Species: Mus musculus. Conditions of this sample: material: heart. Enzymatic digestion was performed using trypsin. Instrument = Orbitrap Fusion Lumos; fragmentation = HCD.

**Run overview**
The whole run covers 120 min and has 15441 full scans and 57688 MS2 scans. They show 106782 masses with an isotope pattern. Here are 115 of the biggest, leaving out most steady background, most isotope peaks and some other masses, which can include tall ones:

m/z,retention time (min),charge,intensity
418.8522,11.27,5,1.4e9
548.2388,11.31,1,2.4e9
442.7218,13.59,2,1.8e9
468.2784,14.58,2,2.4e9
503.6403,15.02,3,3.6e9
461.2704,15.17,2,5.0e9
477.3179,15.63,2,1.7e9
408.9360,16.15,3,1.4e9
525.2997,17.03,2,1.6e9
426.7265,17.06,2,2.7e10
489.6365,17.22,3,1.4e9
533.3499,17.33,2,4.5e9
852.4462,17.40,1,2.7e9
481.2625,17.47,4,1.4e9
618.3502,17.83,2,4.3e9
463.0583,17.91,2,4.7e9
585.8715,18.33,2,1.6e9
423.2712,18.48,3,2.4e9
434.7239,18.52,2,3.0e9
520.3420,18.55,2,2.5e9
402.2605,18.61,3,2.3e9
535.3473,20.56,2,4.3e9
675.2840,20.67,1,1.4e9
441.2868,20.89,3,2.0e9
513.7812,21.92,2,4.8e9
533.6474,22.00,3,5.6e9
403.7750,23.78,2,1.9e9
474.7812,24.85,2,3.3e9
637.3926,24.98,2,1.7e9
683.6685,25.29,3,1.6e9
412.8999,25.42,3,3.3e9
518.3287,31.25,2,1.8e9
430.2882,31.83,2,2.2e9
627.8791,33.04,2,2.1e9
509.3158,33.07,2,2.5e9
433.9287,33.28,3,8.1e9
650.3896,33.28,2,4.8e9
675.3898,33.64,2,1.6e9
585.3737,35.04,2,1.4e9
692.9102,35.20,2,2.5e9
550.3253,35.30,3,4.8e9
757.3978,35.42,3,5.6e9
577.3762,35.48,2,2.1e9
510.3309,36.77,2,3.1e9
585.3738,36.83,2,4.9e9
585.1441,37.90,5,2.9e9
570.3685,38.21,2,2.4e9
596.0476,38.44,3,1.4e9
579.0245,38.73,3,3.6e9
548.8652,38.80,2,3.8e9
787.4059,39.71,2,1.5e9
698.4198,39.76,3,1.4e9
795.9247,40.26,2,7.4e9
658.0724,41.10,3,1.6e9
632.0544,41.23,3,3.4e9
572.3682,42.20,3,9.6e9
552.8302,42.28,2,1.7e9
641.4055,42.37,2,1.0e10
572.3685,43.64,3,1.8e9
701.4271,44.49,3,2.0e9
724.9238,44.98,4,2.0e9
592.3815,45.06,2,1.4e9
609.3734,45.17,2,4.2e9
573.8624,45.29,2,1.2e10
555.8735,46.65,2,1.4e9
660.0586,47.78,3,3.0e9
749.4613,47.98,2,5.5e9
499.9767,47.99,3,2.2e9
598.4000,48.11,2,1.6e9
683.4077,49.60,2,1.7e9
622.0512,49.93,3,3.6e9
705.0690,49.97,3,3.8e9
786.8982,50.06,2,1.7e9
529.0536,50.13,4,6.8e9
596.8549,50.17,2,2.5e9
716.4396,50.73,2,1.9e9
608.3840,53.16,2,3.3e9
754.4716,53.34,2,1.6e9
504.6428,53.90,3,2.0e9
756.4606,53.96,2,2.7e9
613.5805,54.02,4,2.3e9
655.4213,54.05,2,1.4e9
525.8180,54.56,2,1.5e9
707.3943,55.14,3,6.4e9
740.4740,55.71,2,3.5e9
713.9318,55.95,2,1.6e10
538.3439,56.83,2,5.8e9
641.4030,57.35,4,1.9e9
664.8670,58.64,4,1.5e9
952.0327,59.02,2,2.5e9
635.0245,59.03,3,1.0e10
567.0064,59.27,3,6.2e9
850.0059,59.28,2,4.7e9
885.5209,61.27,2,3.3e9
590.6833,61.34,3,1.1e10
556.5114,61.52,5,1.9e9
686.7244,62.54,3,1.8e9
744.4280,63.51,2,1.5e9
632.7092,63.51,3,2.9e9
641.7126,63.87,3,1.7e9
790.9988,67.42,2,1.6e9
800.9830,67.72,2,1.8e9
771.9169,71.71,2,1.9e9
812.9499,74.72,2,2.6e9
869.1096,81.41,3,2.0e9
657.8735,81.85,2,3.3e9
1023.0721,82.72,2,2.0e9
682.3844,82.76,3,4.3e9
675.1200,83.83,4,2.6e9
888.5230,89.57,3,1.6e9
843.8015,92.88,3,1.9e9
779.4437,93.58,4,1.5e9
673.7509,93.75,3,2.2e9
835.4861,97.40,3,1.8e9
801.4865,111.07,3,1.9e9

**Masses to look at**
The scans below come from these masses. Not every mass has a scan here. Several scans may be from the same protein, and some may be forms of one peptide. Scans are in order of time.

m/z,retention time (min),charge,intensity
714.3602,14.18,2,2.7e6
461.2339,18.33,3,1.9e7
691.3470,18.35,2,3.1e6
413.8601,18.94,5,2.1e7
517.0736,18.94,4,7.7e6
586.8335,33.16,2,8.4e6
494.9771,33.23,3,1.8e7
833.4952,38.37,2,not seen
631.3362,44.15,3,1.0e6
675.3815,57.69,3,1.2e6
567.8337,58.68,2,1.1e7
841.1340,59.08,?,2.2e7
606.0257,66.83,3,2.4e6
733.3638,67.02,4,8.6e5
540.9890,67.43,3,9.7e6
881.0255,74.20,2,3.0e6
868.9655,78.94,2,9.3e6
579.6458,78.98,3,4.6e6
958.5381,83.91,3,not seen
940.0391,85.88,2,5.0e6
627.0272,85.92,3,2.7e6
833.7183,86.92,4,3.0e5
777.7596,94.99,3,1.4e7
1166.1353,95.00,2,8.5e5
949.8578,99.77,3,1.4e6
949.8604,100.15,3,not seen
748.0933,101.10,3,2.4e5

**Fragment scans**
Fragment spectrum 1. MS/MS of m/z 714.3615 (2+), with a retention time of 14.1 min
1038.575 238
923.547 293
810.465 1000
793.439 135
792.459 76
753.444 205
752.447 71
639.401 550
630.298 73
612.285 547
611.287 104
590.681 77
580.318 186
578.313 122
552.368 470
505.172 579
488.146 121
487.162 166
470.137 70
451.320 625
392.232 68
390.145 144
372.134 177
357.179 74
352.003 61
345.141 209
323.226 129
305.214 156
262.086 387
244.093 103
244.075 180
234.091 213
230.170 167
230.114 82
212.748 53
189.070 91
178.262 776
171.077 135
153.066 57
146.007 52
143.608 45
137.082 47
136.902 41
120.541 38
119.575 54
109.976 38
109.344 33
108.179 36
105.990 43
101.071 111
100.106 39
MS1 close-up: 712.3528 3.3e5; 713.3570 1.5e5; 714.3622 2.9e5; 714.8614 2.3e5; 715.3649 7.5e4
Peptide matches: {"C(cam)TQDLGNSTK(tmtpro)": "99%"}
Source protein: Talin-1 (Tln1, P26039)
Peak identities: {"y5": 810.465, "y1": 451.320, "b4": 505.172, "y3": 639.401, "y2": 552.368, "b2": 262.086, "y6": 923.547, "y7": 1038.575, "a2": 234.091, "TQD internal": 345.141, "y4": 753.444, "b2-H2O": 244.075, "b3-H2O": 372.134, "b4-H2O": 487.162, "intact tag": 305.214, "b3": 390.145, "y5-NH3": 793.439, "b4-NH3": 488.146, "imm. Q": 101.071, "QD internal": 244.093, "TQ internal": 230.114, "y5-H2O": 792.459, "QDL internal": 357.179}

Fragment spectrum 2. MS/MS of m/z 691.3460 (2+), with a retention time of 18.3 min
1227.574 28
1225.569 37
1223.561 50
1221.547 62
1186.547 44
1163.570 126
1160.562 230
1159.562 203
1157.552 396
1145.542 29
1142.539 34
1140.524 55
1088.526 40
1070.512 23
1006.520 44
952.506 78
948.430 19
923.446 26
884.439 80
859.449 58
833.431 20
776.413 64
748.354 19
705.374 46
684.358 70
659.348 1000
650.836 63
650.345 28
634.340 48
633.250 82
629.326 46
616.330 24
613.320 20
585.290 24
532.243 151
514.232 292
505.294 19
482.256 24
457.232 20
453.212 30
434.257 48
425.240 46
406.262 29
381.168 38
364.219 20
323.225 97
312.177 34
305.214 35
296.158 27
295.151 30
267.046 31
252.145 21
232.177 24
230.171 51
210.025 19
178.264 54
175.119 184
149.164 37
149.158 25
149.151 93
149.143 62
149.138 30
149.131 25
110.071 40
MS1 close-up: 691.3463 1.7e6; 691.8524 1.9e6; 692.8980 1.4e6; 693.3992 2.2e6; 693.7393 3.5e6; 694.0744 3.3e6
Peptide matches: {"(tmtpro)-EAEAAM(ox)FHR": "90%"}
Source protein: a variant or close relative of Pyruvate kinase PKM (Pkm, P52480)
Peak identities: {"p-CH4SO(2+)": 659.348, "y1": 175.119, "y8-CH4SO": 884.439, "y6-CH4SO": 684.358, "b5": 776.413, "b6-CH4SO": 859.449, "b1": 434.257, "b3": 634.340, "b4": 705.374, "b7-CH4SO": 1006.520, "imm. H": 110.071, "intact tag": 305.214, "y2": 312.177, "y2-NH3": 295.151, "a1": 406.262, "b6": 923.446, "b3-H2O": 616.330, "b7": 1070.512, "y5-CH4SO": 613.320, "b2": 505.294, "y6": 748.354, "y8": 948.430}

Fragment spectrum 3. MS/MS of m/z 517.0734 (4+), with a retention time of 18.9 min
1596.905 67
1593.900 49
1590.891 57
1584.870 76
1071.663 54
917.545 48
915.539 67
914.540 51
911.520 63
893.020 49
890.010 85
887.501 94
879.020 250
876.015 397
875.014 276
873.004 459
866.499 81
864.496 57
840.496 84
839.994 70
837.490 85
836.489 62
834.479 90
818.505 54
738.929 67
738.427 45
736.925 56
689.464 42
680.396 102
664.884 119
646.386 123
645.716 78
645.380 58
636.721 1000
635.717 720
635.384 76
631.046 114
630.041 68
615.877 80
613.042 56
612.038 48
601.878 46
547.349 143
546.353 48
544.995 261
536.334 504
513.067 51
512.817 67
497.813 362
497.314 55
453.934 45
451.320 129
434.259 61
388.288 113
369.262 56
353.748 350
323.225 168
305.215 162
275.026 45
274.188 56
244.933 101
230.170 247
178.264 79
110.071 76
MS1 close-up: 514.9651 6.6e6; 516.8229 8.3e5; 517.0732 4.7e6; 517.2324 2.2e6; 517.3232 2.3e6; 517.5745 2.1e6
Peptide matches: {"(tmtpro)-K(tmtpro)AADVHEVRK(tmtpro)": "99%"}
Source protein: Pyruvate kinase PKM (Pkm, P52480)
Peak identities: {"y6(2+)": 536.334, "b4(2+)": 497.813, "y3(2+)": 353.748, "intact tag": 305.215, "b5(2+)": 547.349, "y1": 451.320, "y9(2+)": 664.884, "b7(2+)": 680.396, "b6(2+)": 615.877, "imm. H": 110.071, "p-NH3(4+)": 512.817, "b1(2+)": 369.262, "y6": 1071.663, "y4-NH3": 818.505, "p-NH3(4+) isotope": 513.067, "b7(3+)": 453.934, "y3-NH3": 689.464}

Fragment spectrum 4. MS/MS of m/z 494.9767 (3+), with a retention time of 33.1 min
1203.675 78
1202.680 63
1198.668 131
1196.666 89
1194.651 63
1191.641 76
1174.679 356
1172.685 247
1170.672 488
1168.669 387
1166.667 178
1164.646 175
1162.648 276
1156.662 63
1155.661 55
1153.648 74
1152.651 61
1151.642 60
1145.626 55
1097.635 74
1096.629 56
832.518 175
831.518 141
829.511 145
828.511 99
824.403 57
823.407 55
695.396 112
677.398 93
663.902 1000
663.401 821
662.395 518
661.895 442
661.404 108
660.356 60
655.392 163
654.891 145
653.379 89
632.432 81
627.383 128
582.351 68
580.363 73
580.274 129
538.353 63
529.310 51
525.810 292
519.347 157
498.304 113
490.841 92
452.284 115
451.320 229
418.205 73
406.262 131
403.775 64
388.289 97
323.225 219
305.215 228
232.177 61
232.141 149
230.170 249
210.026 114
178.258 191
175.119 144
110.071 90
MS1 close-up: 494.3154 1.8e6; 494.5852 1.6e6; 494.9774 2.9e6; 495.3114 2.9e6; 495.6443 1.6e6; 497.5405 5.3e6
Peptide matches: {"(tmtpro)-TLLRDEK(tmtpro)": "85%"}
Source protein: Talin-1 (Tln1, P26039)
Peak identities: {"y1": 451.320, "intact tag": 305.215, "b2": 519.347, "b1": 406.262, "b5(2+)": 452.284, "y3": 695.396, "b3": 632.432, "y2": 580.363}

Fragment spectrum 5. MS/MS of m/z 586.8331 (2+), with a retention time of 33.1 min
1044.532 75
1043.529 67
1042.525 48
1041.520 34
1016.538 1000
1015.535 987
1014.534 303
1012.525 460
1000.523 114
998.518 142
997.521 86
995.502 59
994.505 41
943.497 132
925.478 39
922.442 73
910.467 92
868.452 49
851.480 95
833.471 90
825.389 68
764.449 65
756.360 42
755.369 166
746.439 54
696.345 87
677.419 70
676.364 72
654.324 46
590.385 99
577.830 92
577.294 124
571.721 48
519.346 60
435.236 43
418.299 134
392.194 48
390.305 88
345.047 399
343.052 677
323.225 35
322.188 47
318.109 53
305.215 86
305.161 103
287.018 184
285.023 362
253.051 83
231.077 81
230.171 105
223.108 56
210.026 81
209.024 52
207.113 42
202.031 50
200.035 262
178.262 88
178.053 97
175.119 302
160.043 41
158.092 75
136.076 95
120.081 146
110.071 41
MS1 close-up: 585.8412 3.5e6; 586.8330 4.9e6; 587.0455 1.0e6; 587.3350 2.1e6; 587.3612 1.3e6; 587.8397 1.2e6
Peptide matches: {"(tmtpro)-ITASSSFR": "99%"}
Source protein: Endophilin-A2 (Sh3gl1, Q62419)
Peak identities: {"y1": 175.119, "y7": 755.369, "imm. F": 120.081, "b1": 418.299, "y2-NH3": 305.161, "b3": 590.385, "b6": 851.480, "p-H2O(2+)": 577.830, "b6-H2O": 833.471, "a1": 390.305, "intact tag": 305.215, "y1-NH3": 158.092, "b4": 677.419, "b5": 764.449, "b2": 519.346, "b5-H2O": 746.439, "y3-NH3": 392.194, "y2": 322.188, "y6": 654.324}

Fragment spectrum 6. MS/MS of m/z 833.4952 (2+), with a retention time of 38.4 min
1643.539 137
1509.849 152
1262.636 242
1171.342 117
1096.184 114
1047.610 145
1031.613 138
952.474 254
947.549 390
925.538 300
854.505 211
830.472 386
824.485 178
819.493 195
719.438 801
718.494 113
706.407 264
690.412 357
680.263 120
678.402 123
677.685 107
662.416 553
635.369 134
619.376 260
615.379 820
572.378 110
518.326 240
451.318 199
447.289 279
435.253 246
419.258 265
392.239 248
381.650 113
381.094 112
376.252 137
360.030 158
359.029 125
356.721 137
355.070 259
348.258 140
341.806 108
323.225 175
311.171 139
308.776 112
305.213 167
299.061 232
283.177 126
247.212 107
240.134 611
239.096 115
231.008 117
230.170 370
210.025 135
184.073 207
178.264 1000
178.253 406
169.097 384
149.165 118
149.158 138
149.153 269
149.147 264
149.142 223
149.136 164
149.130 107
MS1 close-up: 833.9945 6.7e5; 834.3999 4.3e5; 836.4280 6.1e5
Peptide matches: no reliable match

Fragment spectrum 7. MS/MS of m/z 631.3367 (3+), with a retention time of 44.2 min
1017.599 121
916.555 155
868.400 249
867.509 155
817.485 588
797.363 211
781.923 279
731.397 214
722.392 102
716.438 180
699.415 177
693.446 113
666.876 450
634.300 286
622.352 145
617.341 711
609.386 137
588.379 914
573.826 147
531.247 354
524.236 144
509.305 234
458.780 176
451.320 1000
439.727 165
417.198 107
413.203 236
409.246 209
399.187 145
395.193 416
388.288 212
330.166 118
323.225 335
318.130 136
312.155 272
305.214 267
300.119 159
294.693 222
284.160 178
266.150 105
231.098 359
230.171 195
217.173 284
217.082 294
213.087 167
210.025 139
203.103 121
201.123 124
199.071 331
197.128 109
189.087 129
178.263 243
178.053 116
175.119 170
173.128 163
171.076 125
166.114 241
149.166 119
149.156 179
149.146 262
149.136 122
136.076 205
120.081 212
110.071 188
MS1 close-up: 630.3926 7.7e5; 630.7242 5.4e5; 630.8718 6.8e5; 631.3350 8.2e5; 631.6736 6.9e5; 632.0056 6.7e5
Peptide matches: {"ESLTEVSETVTQHK(tmtpro)": "99%"}
Source protein: Reticulon-4 (Rtn4, Q99P72)
Peak identities: {"y1": 451.320, "y2": 588.379, "y8(2+)": 617.341, "y4": 817.485, "y9(2+)": 666.876, "TE internal": 231.098, "b2-H2O": 199.071, "b2": 217.082, "y11(2+)": 781.923, "b3-H2O": 312.155, "intact tag": 305.214, "b4-H2O": 413.203, "y6(2+)": 509.305, "y2(2+)": 294.693, "y10(2+)": 731.397, "y4(2+)": 409.246, "imm. H": 110.071, "y3": 716.438, "y3-NH3": 699.415, "y5(2+)": 458.780, "TE-H2O internal": 213.087, "SL-CO internal": 173.128, "SET-H2O internal": 300.119, "y5": 916.555, "y7(2+)": 573.826, "SET internal": 318.130, "a2": 189.087, "SL internal": 201.123, "TE-CO internal": 203.103, "y6": 1017.599, "b3": 330.166, "TEVS internal": 417.198, "y10-H2O(2+)": 722.392}

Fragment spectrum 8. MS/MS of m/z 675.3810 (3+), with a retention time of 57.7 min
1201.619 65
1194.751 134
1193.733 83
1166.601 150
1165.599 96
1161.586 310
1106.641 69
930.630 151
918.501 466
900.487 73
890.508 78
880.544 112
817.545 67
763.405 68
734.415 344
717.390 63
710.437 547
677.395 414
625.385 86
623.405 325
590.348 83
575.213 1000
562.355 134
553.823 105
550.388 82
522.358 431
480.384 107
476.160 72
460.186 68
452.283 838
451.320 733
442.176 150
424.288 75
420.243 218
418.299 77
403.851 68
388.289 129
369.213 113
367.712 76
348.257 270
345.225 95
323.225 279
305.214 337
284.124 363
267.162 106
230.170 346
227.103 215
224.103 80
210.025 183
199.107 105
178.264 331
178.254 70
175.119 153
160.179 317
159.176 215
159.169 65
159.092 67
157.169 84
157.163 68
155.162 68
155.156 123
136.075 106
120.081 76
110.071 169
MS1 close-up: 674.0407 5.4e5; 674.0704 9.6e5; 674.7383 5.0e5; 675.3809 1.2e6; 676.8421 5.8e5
Peptide matches: {"(tmtpro)-FPQGPSPEGLSTAK(tmtpro)": "99%"}
Source protein: Uncharacterized protein C4orf54 homolog (E0CYV9)
Peak identities: {"b1": 452.283, "y1": 451.320, "y4": 710.437, "b6": 918.501, "y2": 522.358, "b3": 677.395, "PEG internal": 284.124, "b4": 734.415, "intact tag": 305.214, "y3": 623.405, "y6": 880.544, "y8(2+)": 553.823, "a6": 890.508, "imm. F": 120.081, "a1": 424.288, "b6-H2O": 900.487, "y8": 1106.641, "b9": 1201.619, "b4-NH3": 717.390}

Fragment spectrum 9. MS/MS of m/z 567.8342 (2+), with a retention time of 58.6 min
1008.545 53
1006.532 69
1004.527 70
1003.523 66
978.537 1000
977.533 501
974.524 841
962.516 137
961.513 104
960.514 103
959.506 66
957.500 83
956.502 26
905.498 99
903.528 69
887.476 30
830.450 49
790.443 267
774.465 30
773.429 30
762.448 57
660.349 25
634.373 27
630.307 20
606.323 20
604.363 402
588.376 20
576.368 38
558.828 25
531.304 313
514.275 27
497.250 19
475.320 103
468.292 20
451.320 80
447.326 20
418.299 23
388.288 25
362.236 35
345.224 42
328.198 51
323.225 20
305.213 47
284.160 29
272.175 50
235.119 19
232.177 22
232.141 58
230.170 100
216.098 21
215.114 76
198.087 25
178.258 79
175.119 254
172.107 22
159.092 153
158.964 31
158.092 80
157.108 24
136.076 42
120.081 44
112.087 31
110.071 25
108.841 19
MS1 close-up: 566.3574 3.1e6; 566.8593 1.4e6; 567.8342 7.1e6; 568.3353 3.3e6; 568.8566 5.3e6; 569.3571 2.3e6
Peptide matches: {"(tmtpro)-GLEWIGR": "95%"}
Source protein: Ighg protein (Ighg, Q8R3H6) (or a close relative)
Peak identities: {"b3": 604.363, "y4": 531.304, "b4": 790.443, "y1": 175.119, "imm. W": 159.092, "b2": 475.320, "y1-NH3": 158.092, "y2-NH3": 215.114, "b5": 903.528, "y2": 232.141, "a4": 762.448, "y3-NH3": 328.198, "intact tag": 305.213, "y3": 345.224, "a3": 576.368, "b1": 362.236, "imm. R-NH3": 112.087, "y6": 773.429, "y4-NH3": 514.275, "y5": 660.349, "p-H2O(2+)": 558.828, "y1-H2O": 157.108, "a2": 447.326}

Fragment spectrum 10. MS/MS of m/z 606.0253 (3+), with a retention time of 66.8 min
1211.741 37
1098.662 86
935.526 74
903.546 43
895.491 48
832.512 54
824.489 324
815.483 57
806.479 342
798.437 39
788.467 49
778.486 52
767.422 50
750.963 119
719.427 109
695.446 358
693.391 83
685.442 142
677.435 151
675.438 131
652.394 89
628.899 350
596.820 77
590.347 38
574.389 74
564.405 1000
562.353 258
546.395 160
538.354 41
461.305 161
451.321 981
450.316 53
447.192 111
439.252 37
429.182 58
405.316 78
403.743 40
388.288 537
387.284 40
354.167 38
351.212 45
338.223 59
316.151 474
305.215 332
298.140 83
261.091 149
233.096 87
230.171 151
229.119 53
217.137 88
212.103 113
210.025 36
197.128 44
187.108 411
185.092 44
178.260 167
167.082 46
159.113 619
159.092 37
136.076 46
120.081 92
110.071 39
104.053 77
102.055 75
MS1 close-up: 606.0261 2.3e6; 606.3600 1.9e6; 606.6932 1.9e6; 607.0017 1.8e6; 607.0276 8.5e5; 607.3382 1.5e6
Peptide matches: {"SVEMLK(tmtpro)EMIK(tmtpro)": "99%"}
Source protein: Pyruvate kinase PKM (Pkm, P52480)
Peak identities: {"y2": 564.405, "y1": 451.321, "a2": 159.113, "b3": 316.151, "b2": 187.108, "y3": 695.446, "y5(2+)": 628.899, "y4-H2O": 806.479, "intact tag": 305.215, "y4": 824.489, "K(tmtpro)E internal": 562.353, "y2-H2O": 546.395, "y3-H2O": 677.435, "EM internal": 261.091, "y6(2+)": 685.442, "LK(tmtpro)E internal": 675.438, "y7(2+)": 750.963, "b4": 447.192, "EM-CO internal": 233.096, "K(tmtpro)EM internal": 693.391, "b3-H2O": 298.140, "imm. M": 104.053, "imm. E": 102.055, "b4-H2O": 429.182, "y8(2+)": 815.483, "VE internal": 229.119, "y4-H2O(2+)": 403.743}

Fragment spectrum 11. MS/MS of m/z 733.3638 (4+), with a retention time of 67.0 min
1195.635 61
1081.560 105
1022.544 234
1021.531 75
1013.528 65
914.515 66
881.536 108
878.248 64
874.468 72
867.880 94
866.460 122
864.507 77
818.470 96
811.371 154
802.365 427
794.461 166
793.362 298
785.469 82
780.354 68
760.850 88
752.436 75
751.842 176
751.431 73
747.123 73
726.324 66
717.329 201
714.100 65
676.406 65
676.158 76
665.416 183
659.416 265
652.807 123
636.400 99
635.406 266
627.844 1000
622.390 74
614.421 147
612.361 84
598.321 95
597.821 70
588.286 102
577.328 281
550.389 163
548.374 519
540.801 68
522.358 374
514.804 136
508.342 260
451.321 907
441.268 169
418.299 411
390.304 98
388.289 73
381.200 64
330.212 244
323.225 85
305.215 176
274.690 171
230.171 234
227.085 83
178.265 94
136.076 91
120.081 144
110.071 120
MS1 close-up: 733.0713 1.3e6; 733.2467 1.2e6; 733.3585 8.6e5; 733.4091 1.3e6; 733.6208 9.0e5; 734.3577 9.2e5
Peptide matches: {"(tmtpro)-DHFGLEGDEESTMLEDSVSPK(tmtpro)": "99%"}
Source protein: Talin-1 (Tln1, P26039)
Peak identities: {"y1": 451.321, "y2": 548.374, "b12-H2O(2+)": 802.365, "y3": 635.406, "b10(2+)": 717.329, "b11-H2O(2+)": 751.842, "intact tag": 305.215, "y2(2+)": 274.690, "b12(2+)": 811.371, "imm. F": 120.081, "b9(2+)": 652.807, "imm. H": 110.071, "b8(2+)": 588.286, "b13-H2O(2+)": 867.880, "b11(2+)": 760.850, "b5": 874.468, "b4(2+)": 381.200}

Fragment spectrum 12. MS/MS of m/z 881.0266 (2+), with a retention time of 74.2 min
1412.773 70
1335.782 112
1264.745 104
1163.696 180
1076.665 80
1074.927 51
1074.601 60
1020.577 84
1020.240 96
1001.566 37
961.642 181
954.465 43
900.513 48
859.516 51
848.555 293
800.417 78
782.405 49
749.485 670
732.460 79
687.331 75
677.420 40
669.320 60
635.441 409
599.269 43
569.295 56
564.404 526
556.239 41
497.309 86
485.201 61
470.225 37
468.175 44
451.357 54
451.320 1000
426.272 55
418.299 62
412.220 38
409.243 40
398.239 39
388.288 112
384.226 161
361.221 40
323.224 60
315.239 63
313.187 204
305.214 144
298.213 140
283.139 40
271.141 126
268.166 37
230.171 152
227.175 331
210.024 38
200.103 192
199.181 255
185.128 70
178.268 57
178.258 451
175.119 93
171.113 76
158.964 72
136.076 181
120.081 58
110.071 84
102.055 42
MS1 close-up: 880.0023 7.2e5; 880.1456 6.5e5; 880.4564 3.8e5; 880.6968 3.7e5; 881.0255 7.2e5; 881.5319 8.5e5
Peptide matches: {"ILAQATSDLVNAIK(tmtpro)": "99%"}
Source protein: Talin-1 (Tln1, P26039)
Peak identities: {"y1": 451.320, "y4": 749.485, "y2": 564.404, "y3": 635.441, "b2": 227.175, "y5": 848.555, "a2": 199.181, "LAQ internal": 313.187, "AQ internal": 200.103, "y6": 961.642, "y8": 1163.696, "LAQA internal": 384.226, "intact tag": 305.214, "b3": 298.213, "AQA internal": 271.141, "y10": 1335.782, "y9": 1264.745, "b5": 497.309, "y7": 1076.665, "y4-NH3": 732.460, "b8": 800.417, "LA internal": 185.128, "b4": 426.272, "b8-H2O": 782.405, "b4-NH3": 409.243, "LVNA internal": 398.239}

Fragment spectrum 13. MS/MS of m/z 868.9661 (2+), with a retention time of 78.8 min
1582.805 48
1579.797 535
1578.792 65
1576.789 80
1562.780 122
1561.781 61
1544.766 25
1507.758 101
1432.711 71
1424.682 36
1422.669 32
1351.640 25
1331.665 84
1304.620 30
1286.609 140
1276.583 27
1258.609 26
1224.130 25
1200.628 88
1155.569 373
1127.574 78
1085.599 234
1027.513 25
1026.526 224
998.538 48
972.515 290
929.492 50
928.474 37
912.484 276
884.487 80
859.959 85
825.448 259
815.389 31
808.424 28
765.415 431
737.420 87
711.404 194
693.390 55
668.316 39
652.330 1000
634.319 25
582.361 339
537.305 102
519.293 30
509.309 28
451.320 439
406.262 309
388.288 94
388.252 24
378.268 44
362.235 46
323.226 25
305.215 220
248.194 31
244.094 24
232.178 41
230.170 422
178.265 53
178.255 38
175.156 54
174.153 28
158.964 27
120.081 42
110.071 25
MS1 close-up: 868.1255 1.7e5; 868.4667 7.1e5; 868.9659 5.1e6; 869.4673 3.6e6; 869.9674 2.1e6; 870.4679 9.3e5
Peptide matches: {"(tmtpro)-TMDIFNEMK(tmtpro)": "99%"}
Source protein: Reticulon-4 (Rtn4, Q99P72)
Peak identities: {"b3": 652.330, "y1": 451.320, "b4": 765.415, "b7": 1155.569, "y2": 582.361, "b1": 406.262, "y5": 972.515, "b5": 912.484, "y4": 825.448, "y6": 1085.599, "b6": 1026.526, "intact tag": 305.215, "y3": 711.404, "b8": 1286.609, "b2": 537.305, "y7": 1200.628, "a4": 737.420, "p-H2O(2+)": 859.959, "y8": 1331.665, "a5": 884.487, "a7": 1127.574, "y3-H2O": 693.390, "a1": 378.268, "imm. F": 120.081, "b2-H2O": 519.293, "a2": 509.309, "y4-NH3": 808.424, "a8": 1258.609, "b3-H2O": 634.319, "NE internal": 244.094}

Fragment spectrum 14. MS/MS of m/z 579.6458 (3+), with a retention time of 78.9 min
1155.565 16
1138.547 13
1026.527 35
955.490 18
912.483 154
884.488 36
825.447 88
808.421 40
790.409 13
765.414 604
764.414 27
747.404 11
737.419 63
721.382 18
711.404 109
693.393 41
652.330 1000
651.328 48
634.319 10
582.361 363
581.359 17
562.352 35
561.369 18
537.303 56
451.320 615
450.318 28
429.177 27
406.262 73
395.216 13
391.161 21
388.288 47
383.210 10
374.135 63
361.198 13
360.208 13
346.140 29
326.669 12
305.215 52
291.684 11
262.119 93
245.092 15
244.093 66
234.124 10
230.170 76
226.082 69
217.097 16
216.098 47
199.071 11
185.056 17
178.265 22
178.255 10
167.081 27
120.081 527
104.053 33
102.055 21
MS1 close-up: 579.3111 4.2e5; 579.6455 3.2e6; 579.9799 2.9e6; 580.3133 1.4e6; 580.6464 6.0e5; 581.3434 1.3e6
Same neutral mass as scan 13, in a different charge state and at about the same time. Shared peaks include that scan's b4, b5, b6, b7, y1, y2, y3 and y4.
Peptide matches: {"(tmtpro)-TMDIFNEMK(tmtpro)": "99%"}
Source protein: Reticulon-4 (Rtn4, Q99P72)
Peak identities: {"b3": 652.330, "y1": 451.320, "b4": 765.414, "imm. F": 120.081, "y2": 582.361, "b5": 912.483, "y3": 711.404, "FN internal": 262.119, "y4": 825.447, "b1": 406.262, "NE-H2O internal": 226.082, "NE internal": 244.093, "a4": 737.419, "b2": 537.303, "intact tag": 305.215, "NE-CO internal": 216.098, "y3-H2O": 693.393, "y4-NH3": 808.421, "a5": 884.488, "b6": 1026.527, "imm. M": 104.053, "imm. E": 102.055, "FNE internal": 391.161, "y5-NH3": 955.490, "b7": 1155.565, "b7-NH3": 1138.547, "y2(2+)": 291.684, "b4-H2O": 747.404, "FN-CO internal": 234.124, "b3-H2O": 634.319}

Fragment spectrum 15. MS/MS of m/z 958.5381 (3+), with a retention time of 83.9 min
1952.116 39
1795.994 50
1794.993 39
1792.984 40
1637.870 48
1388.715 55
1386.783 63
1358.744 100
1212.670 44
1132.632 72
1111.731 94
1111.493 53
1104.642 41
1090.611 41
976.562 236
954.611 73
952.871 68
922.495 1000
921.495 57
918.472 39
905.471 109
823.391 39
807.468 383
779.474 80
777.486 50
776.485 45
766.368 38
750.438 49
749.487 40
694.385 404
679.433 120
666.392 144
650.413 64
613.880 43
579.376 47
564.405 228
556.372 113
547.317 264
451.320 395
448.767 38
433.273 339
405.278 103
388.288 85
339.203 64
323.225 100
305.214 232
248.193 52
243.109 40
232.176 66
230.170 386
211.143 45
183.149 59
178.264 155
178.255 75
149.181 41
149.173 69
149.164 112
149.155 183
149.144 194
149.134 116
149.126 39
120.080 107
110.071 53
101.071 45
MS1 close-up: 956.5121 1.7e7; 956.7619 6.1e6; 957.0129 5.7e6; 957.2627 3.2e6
Peptide matches: {"(tmtpro)-QNFIDPLQNLC(cam)DK(tmtpro)DLK(tmtpro)": "99%"}
Source protein: Endophilin-A2 (Sh3gl1, Q62419)
Peak identities: {"b5": 922.495, "b3": 694.385, "y1": 451.320, "b4": 807.468, "b1": 433.273, "b2": 547.317, "y11(2+)": 976.562, "intact tag": 305.214, "y2": 564.405, "a3": 666.392, "y3": 679.433, "y4(2+)": 556.372, "b5-NH3": 905.471, "imm. F": 120.080, "a1": 405.278, "y4": 1111.731, "a4": 779.474, "b7": 1132.632, "p-NH3(3+)": 952.871, "PLQ internal": 339.203, "y6": 1386.783, "PL-CO internal": 183.149, "y7(2+)": 750.438, "imm. Q": 101.071, "PL internal": 211.143, "y15-NH3(2+)": 1212.670, "y5(2+)": 613.880, "y13(2+)": 1090.611, "a7": 1104.642, "QN internal": 243.109, "C(cam)DK(tmtpro)D internal": 823.391, "y11": 1952.116}

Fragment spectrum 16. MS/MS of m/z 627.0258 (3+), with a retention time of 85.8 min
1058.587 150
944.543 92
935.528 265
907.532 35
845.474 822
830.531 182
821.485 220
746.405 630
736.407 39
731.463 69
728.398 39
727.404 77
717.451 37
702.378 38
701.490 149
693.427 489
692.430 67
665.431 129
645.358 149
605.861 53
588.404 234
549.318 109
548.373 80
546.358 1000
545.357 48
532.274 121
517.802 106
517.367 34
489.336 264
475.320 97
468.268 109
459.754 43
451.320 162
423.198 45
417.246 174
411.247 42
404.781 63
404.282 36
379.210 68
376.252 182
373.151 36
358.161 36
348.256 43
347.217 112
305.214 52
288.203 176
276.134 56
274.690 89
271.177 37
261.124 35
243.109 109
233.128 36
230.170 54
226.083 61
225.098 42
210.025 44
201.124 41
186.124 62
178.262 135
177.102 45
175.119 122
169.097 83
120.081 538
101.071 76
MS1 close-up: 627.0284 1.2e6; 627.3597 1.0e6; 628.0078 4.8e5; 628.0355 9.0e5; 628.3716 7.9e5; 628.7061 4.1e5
Peptide matches: {"(tmtpro)-ALGFQNVVTIDELR": "99%"}
Source protein: Haloacid dehalogenase-like hydrolase domain-containing 5 (Hdhd5, Q91WM2)
Peak identities: {"b3": 546.358, "y7": 845.474, "y6": 746.405, "imm. F": 120.081, "b4": 693.427, "b6": 935.528, "b2": 489.336, "b5": 821.485, "b1": 376.252, "y2": 288.203, "y3": 417.246, "y9": 1058.587, "y5": 645.358, "a4": 665.431, "y1": 175.119, "y4": 532.274, "QN internal": 243.109, "y8": 944.543, "imm. Q": 101.071, "FQ internal": 276.134, "intact tag": 305.214, "a1": 348.256, "VT internal": 201.124, "y6-H2O": 728.398, "y2-NH3": 271.177, "IDE internal": 358.161, "a6": 907.532}

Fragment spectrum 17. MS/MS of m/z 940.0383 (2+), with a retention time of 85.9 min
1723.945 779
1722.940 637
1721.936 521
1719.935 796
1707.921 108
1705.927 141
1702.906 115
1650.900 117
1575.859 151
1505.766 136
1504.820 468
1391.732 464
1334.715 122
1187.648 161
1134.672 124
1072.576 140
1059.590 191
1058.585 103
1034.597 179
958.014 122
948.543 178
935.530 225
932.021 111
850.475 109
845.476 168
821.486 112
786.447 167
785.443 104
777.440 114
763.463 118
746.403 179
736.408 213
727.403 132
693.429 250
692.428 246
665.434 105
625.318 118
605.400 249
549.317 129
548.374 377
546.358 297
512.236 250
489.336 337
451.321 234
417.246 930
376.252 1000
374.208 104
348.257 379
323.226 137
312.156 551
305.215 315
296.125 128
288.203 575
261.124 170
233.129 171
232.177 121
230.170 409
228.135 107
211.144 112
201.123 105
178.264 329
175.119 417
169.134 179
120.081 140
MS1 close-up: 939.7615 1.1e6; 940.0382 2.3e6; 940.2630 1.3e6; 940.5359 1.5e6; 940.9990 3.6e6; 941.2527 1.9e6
The same neutral mass as scan 16, in a different charge state and at about the same time. The peaks in common include that scan's b5, b6, y1, y2, y3, y6, y7 and y9.
Peptide matches: {"(tmtpro)-ALGFQNVVTIDELR": "99%"}
Source protein: Haloacid dehalogenase-like hydrolase domain-containing 5 (Hdhd5, Q91WM2)
Peak identities: {"b1": 376.252, "y3": 417.246, "y2": 288.203, "y1": 175.119, "a1": 348.257, "b2": 489.336, "intact tag": 305.215, "b3": 546.358, "b4": 693.429, "b6": 935.530, "b7": 1034.597, "y6": 746.403, "y7": 845.476, "imm. F": 120.081, "b5": 821.486, "a4": 665.434, "y9": 1058.585}

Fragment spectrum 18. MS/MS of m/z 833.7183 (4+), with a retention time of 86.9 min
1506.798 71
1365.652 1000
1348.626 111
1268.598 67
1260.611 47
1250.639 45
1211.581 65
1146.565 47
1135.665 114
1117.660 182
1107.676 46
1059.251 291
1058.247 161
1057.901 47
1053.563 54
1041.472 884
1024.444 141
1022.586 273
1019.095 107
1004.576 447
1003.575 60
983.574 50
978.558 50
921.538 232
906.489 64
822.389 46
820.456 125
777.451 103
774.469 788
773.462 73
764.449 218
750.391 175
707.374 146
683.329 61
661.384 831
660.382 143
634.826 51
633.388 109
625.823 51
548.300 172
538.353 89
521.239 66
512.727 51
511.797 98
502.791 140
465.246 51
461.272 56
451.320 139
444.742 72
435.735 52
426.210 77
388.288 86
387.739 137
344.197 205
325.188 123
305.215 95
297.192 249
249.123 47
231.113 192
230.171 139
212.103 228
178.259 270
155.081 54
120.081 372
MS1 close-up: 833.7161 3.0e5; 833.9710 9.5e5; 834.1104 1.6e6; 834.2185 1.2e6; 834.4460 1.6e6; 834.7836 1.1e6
Peptide matches: {"(tmtpro)-QVDGTTFQSIYSLDK(tmtpro)LYPESK(tmtpro)": "90%"}
Source protein: Large ribosomal subunit protein mL62 (Mrpl58, Q8R035)
Peak identities: {"imm. F": 120.081, "y6-H2O": 1022.586, "y4": 764.449, "y1": 451.320, "y6-H2O(2+)": 511.797, "intact tag": 305.215, "y2": 538.353, "b6": 906.489, "b7": 1053.563, "b9-H2O": 1250.639}

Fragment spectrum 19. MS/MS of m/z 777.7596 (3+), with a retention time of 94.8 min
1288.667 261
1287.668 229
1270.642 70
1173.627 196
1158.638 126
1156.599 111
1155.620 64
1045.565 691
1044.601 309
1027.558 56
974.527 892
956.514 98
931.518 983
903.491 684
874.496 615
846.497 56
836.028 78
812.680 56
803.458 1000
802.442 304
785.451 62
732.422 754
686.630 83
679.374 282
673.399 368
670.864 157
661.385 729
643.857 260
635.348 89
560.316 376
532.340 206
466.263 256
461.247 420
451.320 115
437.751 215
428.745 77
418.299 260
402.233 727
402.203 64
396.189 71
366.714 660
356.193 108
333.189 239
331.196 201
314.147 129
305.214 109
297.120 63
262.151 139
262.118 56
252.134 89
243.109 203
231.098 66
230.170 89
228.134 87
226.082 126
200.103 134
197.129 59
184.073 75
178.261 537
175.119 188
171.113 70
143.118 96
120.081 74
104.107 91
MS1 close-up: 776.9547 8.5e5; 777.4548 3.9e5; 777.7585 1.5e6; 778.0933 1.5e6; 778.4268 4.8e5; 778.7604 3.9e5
Peptide matches: {"(tmtpro)-LNEAAAGLNQAATELVQASR": "99%"}
Source protein: Talin-1 (Tln1, P26039)
Peak identities: {"b5": 803.458, "b7": 931.518, "y9": 974.527, "b4": 732.422, "b3": 661.385, "y10": 1045.565, "y8": 903.491, "b6": 874.496, "y4": 461.247, "y5": 560.316, "y6": 673.399, "b8": 1044.601, "y7": 802.442, "y12 isotope": 1288.667, "b1": 418.299, "y3": 333.189, "y12": 1287.668, "b2": 532.340, "NQ internal": 243.109, "y11": 1173.627, "y1": 175.119, "y2": 262.151, "QA internal": 200.103, "NQA internal": 314.147, "b9": 1158.638, "y11-NH3": 1156.599, "intact tag": 305.214, "LNQ internal": 356.193, "y9-H2O": 956.514, "GL-CO internal": 143.118, "LN internal": 228.134, "y12-NH3": 1270.642, "GL internal": 171.113, "TE internal": 231.098, "y11-H2O": 1155.620, "b5-H2O": 785.451, "a6": 846.497}

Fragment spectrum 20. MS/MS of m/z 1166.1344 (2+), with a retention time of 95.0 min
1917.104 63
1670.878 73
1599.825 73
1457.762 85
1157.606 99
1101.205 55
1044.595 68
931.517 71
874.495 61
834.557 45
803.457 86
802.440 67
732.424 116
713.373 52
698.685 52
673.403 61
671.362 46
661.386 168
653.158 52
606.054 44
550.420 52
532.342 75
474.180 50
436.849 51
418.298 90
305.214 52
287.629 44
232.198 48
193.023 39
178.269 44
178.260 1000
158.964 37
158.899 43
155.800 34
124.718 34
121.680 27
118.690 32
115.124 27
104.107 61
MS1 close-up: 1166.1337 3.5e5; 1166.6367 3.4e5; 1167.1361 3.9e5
The same neutral mass as scan 19, at another charge and at about the same time. Shared peaks include scan 19's b3, b4, b5, b6, b7, b8, y6 and y7.
Peptide matches: {"(tmtpro)-LNEAAAGLNQAATELVQASR": "99%"}
Source protein: Talin-1 (Tln1, P26039)
Peak identities: {"b3": 661.386, "b4": 732.424, "p-NH3(2+)": 1157.606, "b1": 418.298, "b5": 803.457, "y14": 1457.762, "b2": 532.342, "y17": 1670.878, "y16": 1599.825, "b7": 931.517, "b8": 1044.595, "y7": 802.440, "b6": 874.495, "y6": 673.403, "intact tag": 305.214}

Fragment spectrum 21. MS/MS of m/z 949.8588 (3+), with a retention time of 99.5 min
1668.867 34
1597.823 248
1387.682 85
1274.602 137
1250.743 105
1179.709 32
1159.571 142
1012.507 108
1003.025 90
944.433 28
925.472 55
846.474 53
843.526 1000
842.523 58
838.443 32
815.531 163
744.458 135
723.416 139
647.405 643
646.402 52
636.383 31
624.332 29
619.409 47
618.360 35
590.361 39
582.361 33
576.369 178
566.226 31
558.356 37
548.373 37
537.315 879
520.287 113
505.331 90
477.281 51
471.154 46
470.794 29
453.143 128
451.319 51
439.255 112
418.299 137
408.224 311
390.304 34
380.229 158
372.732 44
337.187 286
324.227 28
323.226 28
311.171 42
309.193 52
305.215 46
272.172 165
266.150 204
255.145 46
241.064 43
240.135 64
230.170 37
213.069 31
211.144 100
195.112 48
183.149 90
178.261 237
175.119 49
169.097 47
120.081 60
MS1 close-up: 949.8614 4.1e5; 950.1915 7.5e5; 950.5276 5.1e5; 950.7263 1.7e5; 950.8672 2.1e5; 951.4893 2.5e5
Peptide matches: {"(tmtpro)-LSAAPVPPAAAPLLDFSSDSVPPAPR": "99%"}
Source protein: Reticulon-4 (Rtn4, Q99P72)
Peak identities: {"b6": 843.526, "y5": 537.315, "b4": 647.405, "PPAAA internal": 408.224, "PPAA internal": 337.187, "y15": 1597.823, "PPA internal": 266.150, "b3": 576.369, "y2": 272.172, "a6": 815.531, "y11": 1159.571, "y7": 723.416, "y12": 1274.602, "b1": 418.299, "b5": 744.458, "y5-NH3": 520.287, "PLLD internal": 439.255, "y10": 1012.507, "b11": 1250.743, "PL internal": 211.144, "PL-CO internal": 183.149, "y20(2+)": 1003.025, "b2": 505.331, "y13": 1387.682, "AAP internal": 240.135, "imm. F": 120.081, "y9": 925.472, "y1": 175.119, "PP internal": 195.112, "AP internal": 169.097, "a4": 619.409, "y2-NH3": 255.145, "intact tag": 305.215, "PAAA internal": 311.171, "a3": 548.373, "b3-H2O": 558.356, "y16": 1668.867, "a1": 390.304, "y8": 838.443, "b10": 1179.709, "y6": 636.383, "PLL internal": 324.227}

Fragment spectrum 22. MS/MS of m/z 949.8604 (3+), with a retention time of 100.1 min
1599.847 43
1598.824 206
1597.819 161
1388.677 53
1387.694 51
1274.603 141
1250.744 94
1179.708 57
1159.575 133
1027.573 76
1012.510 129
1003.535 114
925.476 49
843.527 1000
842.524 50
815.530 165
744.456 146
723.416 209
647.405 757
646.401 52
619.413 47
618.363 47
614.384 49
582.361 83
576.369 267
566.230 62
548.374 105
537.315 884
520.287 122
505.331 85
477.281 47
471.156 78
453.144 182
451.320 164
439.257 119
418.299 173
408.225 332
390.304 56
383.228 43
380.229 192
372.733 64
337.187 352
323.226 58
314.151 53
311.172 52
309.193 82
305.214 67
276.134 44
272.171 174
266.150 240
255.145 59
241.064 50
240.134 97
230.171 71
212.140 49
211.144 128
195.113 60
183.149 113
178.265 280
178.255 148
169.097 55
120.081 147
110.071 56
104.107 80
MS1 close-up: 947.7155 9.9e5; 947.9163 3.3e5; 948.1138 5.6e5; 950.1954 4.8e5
The same precursor as scan 21. The peaks in common include that scan's y5, y7, y9, y10, y11, y12, y13 and y15.
Peptide matches: {"(tmtpro)-LSAAPVPPAAAPLLDFSSDSVPPAPR": "99%"}
Source protein: Reticulon-4 (Rtn4, Q99P72)
Peak identities: {"b6": 843.527, "y5": 537.315, "b4": 647.405, "PPAA internal": 337.187, "PPAAA internal": 408.225, "b3": 576.369, "PPA internal": 266.150, "y7": 723.416, "y15 isotope": 1598.824, "y2": 272.171, "b1": 418.299, "a6": 815.530, "y15": 1597.819, "imm. F": 120.081, "b5": 744.456, "y12": 1274.603, "y11": 1159.575, "y10": 1012.510, "PL internal": 211.144, "y5-NH3": 520.287, "PLLD internal": 439.257, "PL-CO internal": 183.149, "a3": 548.374, "AAP internal": 240.134, "b11": 1250.744, "b2": 505.331, "intact tag": 305.214, "PP internal": 195.113, "y2-NH3": 255.145, "b10": 1179.708, "a1": 390.304, "AP internal": 169.097, "PAAA internal": 311.172, "y13": 1387.694, "y9": 925.476, "a4": 619.413}

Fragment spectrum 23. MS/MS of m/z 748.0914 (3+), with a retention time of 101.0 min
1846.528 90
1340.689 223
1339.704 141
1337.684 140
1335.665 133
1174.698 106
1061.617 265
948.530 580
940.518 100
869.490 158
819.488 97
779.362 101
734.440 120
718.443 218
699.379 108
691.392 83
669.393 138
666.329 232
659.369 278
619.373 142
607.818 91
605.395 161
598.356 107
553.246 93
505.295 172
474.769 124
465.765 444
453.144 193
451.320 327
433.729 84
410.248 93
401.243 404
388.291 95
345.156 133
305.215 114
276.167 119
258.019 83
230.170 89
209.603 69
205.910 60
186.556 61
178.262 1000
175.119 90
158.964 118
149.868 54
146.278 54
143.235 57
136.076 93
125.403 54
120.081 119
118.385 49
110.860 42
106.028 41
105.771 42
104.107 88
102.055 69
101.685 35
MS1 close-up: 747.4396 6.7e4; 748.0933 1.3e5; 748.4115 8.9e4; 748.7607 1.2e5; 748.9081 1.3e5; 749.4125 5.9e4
Peptide matches: {"(tmtpro)-VAGSVTELIQAAEAM(ox)K(tmtpro)": "99%"}
Source protein: Talin-1 (Tln1, P26039)
Peak identities: {"b7": 948.530, "y1": 451.320, "b8": 1061.617, "b5": 718.443, "y3-CH4SO": 605.395, "b4": 619.373, "y3": 669.393, "y4-CH4SO": 734.440, "intact tag": 305.215, "y2": 598.356, "b9": 1174.698, "y6": 940.518, "b6": 819.488, "imm. E": 102.055}

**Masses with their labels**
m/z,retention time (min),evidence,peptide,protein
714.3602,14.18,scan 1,C(cam)TQDLGNSTK(tmtpro),Tln1
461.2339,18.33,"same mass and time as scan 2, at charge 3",(tmtpro)-EAEAAM(ox)FHR,a variant or close relative of Pkm
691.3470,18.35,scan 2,(tmtpro)-EAEAAM(ox)FHR,a variant or close relative of Pkm
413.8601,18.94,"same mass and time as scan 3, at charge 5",(tmtpro)-K(tmtpro)AADVHEVRK(tmtpro),Pkm
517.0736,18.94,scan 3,(tmtpro)-K(tmtpro)AADVHEVRK(tmtpro),Pkm
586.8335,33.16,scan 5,(tmtpro)-ITASSSFR,Sh3gl1
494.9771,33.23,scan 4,(tmtpro)-TLLRDEK(tmtpro),Tln1
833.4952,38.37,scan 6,not assigned,-
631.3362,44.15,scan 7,ESLTEVSETVTQHK(tmtpro),Rtn4
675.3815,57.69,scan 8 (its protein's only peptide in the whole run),(tmtpro)-FPQGPSPEGLSTAK(tmtpro),Uncharacterized protein C4orf54 homolog (E0CYV9) (rests on one peptide)
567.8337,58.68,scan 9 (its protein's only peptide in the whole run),(tmtpro)-GLEWIGR,Ighg (or a close relative) (rests on one peptide)
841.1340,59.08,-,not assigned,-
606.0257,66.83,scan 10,SVEMLK(tmtpro)EMIK(tmtpro),Pkm
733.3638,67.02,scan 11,(tmtpro)-DHFGLEGDEESTMLEDSVSPK(tmtpro),Tln1
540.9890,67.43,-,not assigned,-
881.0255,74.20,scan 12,ILAQATSDLVNAIK(tmtpro),Tln1
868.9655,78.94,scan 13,(tmtpro)-TMDIFNEMK(tmtpro),Rtn4
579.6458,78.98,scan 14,(tmtpro)-TMDIFNEMK(tmtpro),Rtn4
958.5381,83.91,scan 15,(tmtpro)-QNFIDPLQNLC(cam)DK(tmtpro)DLK(tmtpro),Sh3gl1
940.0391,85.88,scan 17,(tmtpro)-ALGFQNVVTIDELR,Hdhd5
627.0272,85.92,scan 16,(tmtpro)-ALGFQNVVTIDELR,Hdhd5
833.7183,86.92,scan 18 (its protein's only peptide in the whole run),(tmtpro)-QVDGTTFQSIYSLDK(tmtpro)LYPESK(tmtpro),Mrpl58 (rests on one peptide)
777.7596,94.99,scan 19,(tmtpro)-LNEAAAGLNQAATELVQASR,Tln1
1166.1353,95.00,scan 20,(tmtpro)-LNEAAAGLNQAATELVQASR,Tln1
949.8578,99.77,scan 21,(tmtpro)-LSAAPVPPAAAPLLDFSSDSVPPAPR,Rtn4
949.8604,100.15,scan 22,(tmtpro)-LSAAPVPPAAAPLLDFSSDSVPPAPR,Rtn4
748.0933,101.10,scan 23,(tmtpro)-VAGSVTELIQAAEAM(ox)K(tmtpro),Tln1

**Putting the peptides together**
- Scans 1, 4, 11, 12, 19, 20 and 23: 6 peptides of Talin-1 (Tln1, P26039). These scans cover residues 150-156, 407-427, 828-841, 1087-1096, 1242-1261 and 2276-2291 of its 2541 residues.
- Scans 2, 3 and 10: 3 peptides of Pyruvate kinase PKM (Pkm, P52480) or of its close relatives.
- Scans 5 and 15: 2 peptides of Endophilin-A2 (Sh3gl1, Q62419). These scans cover residues 137-152 and 283-290 of its 368 residues.
- Scans 7, 13, 14, 21 and 22: 3 peptides of Reticulon-4 (Rtn4, Q99P72). These scans cover residues 64-89, 348-356 and 747-760 of its 1162 residues.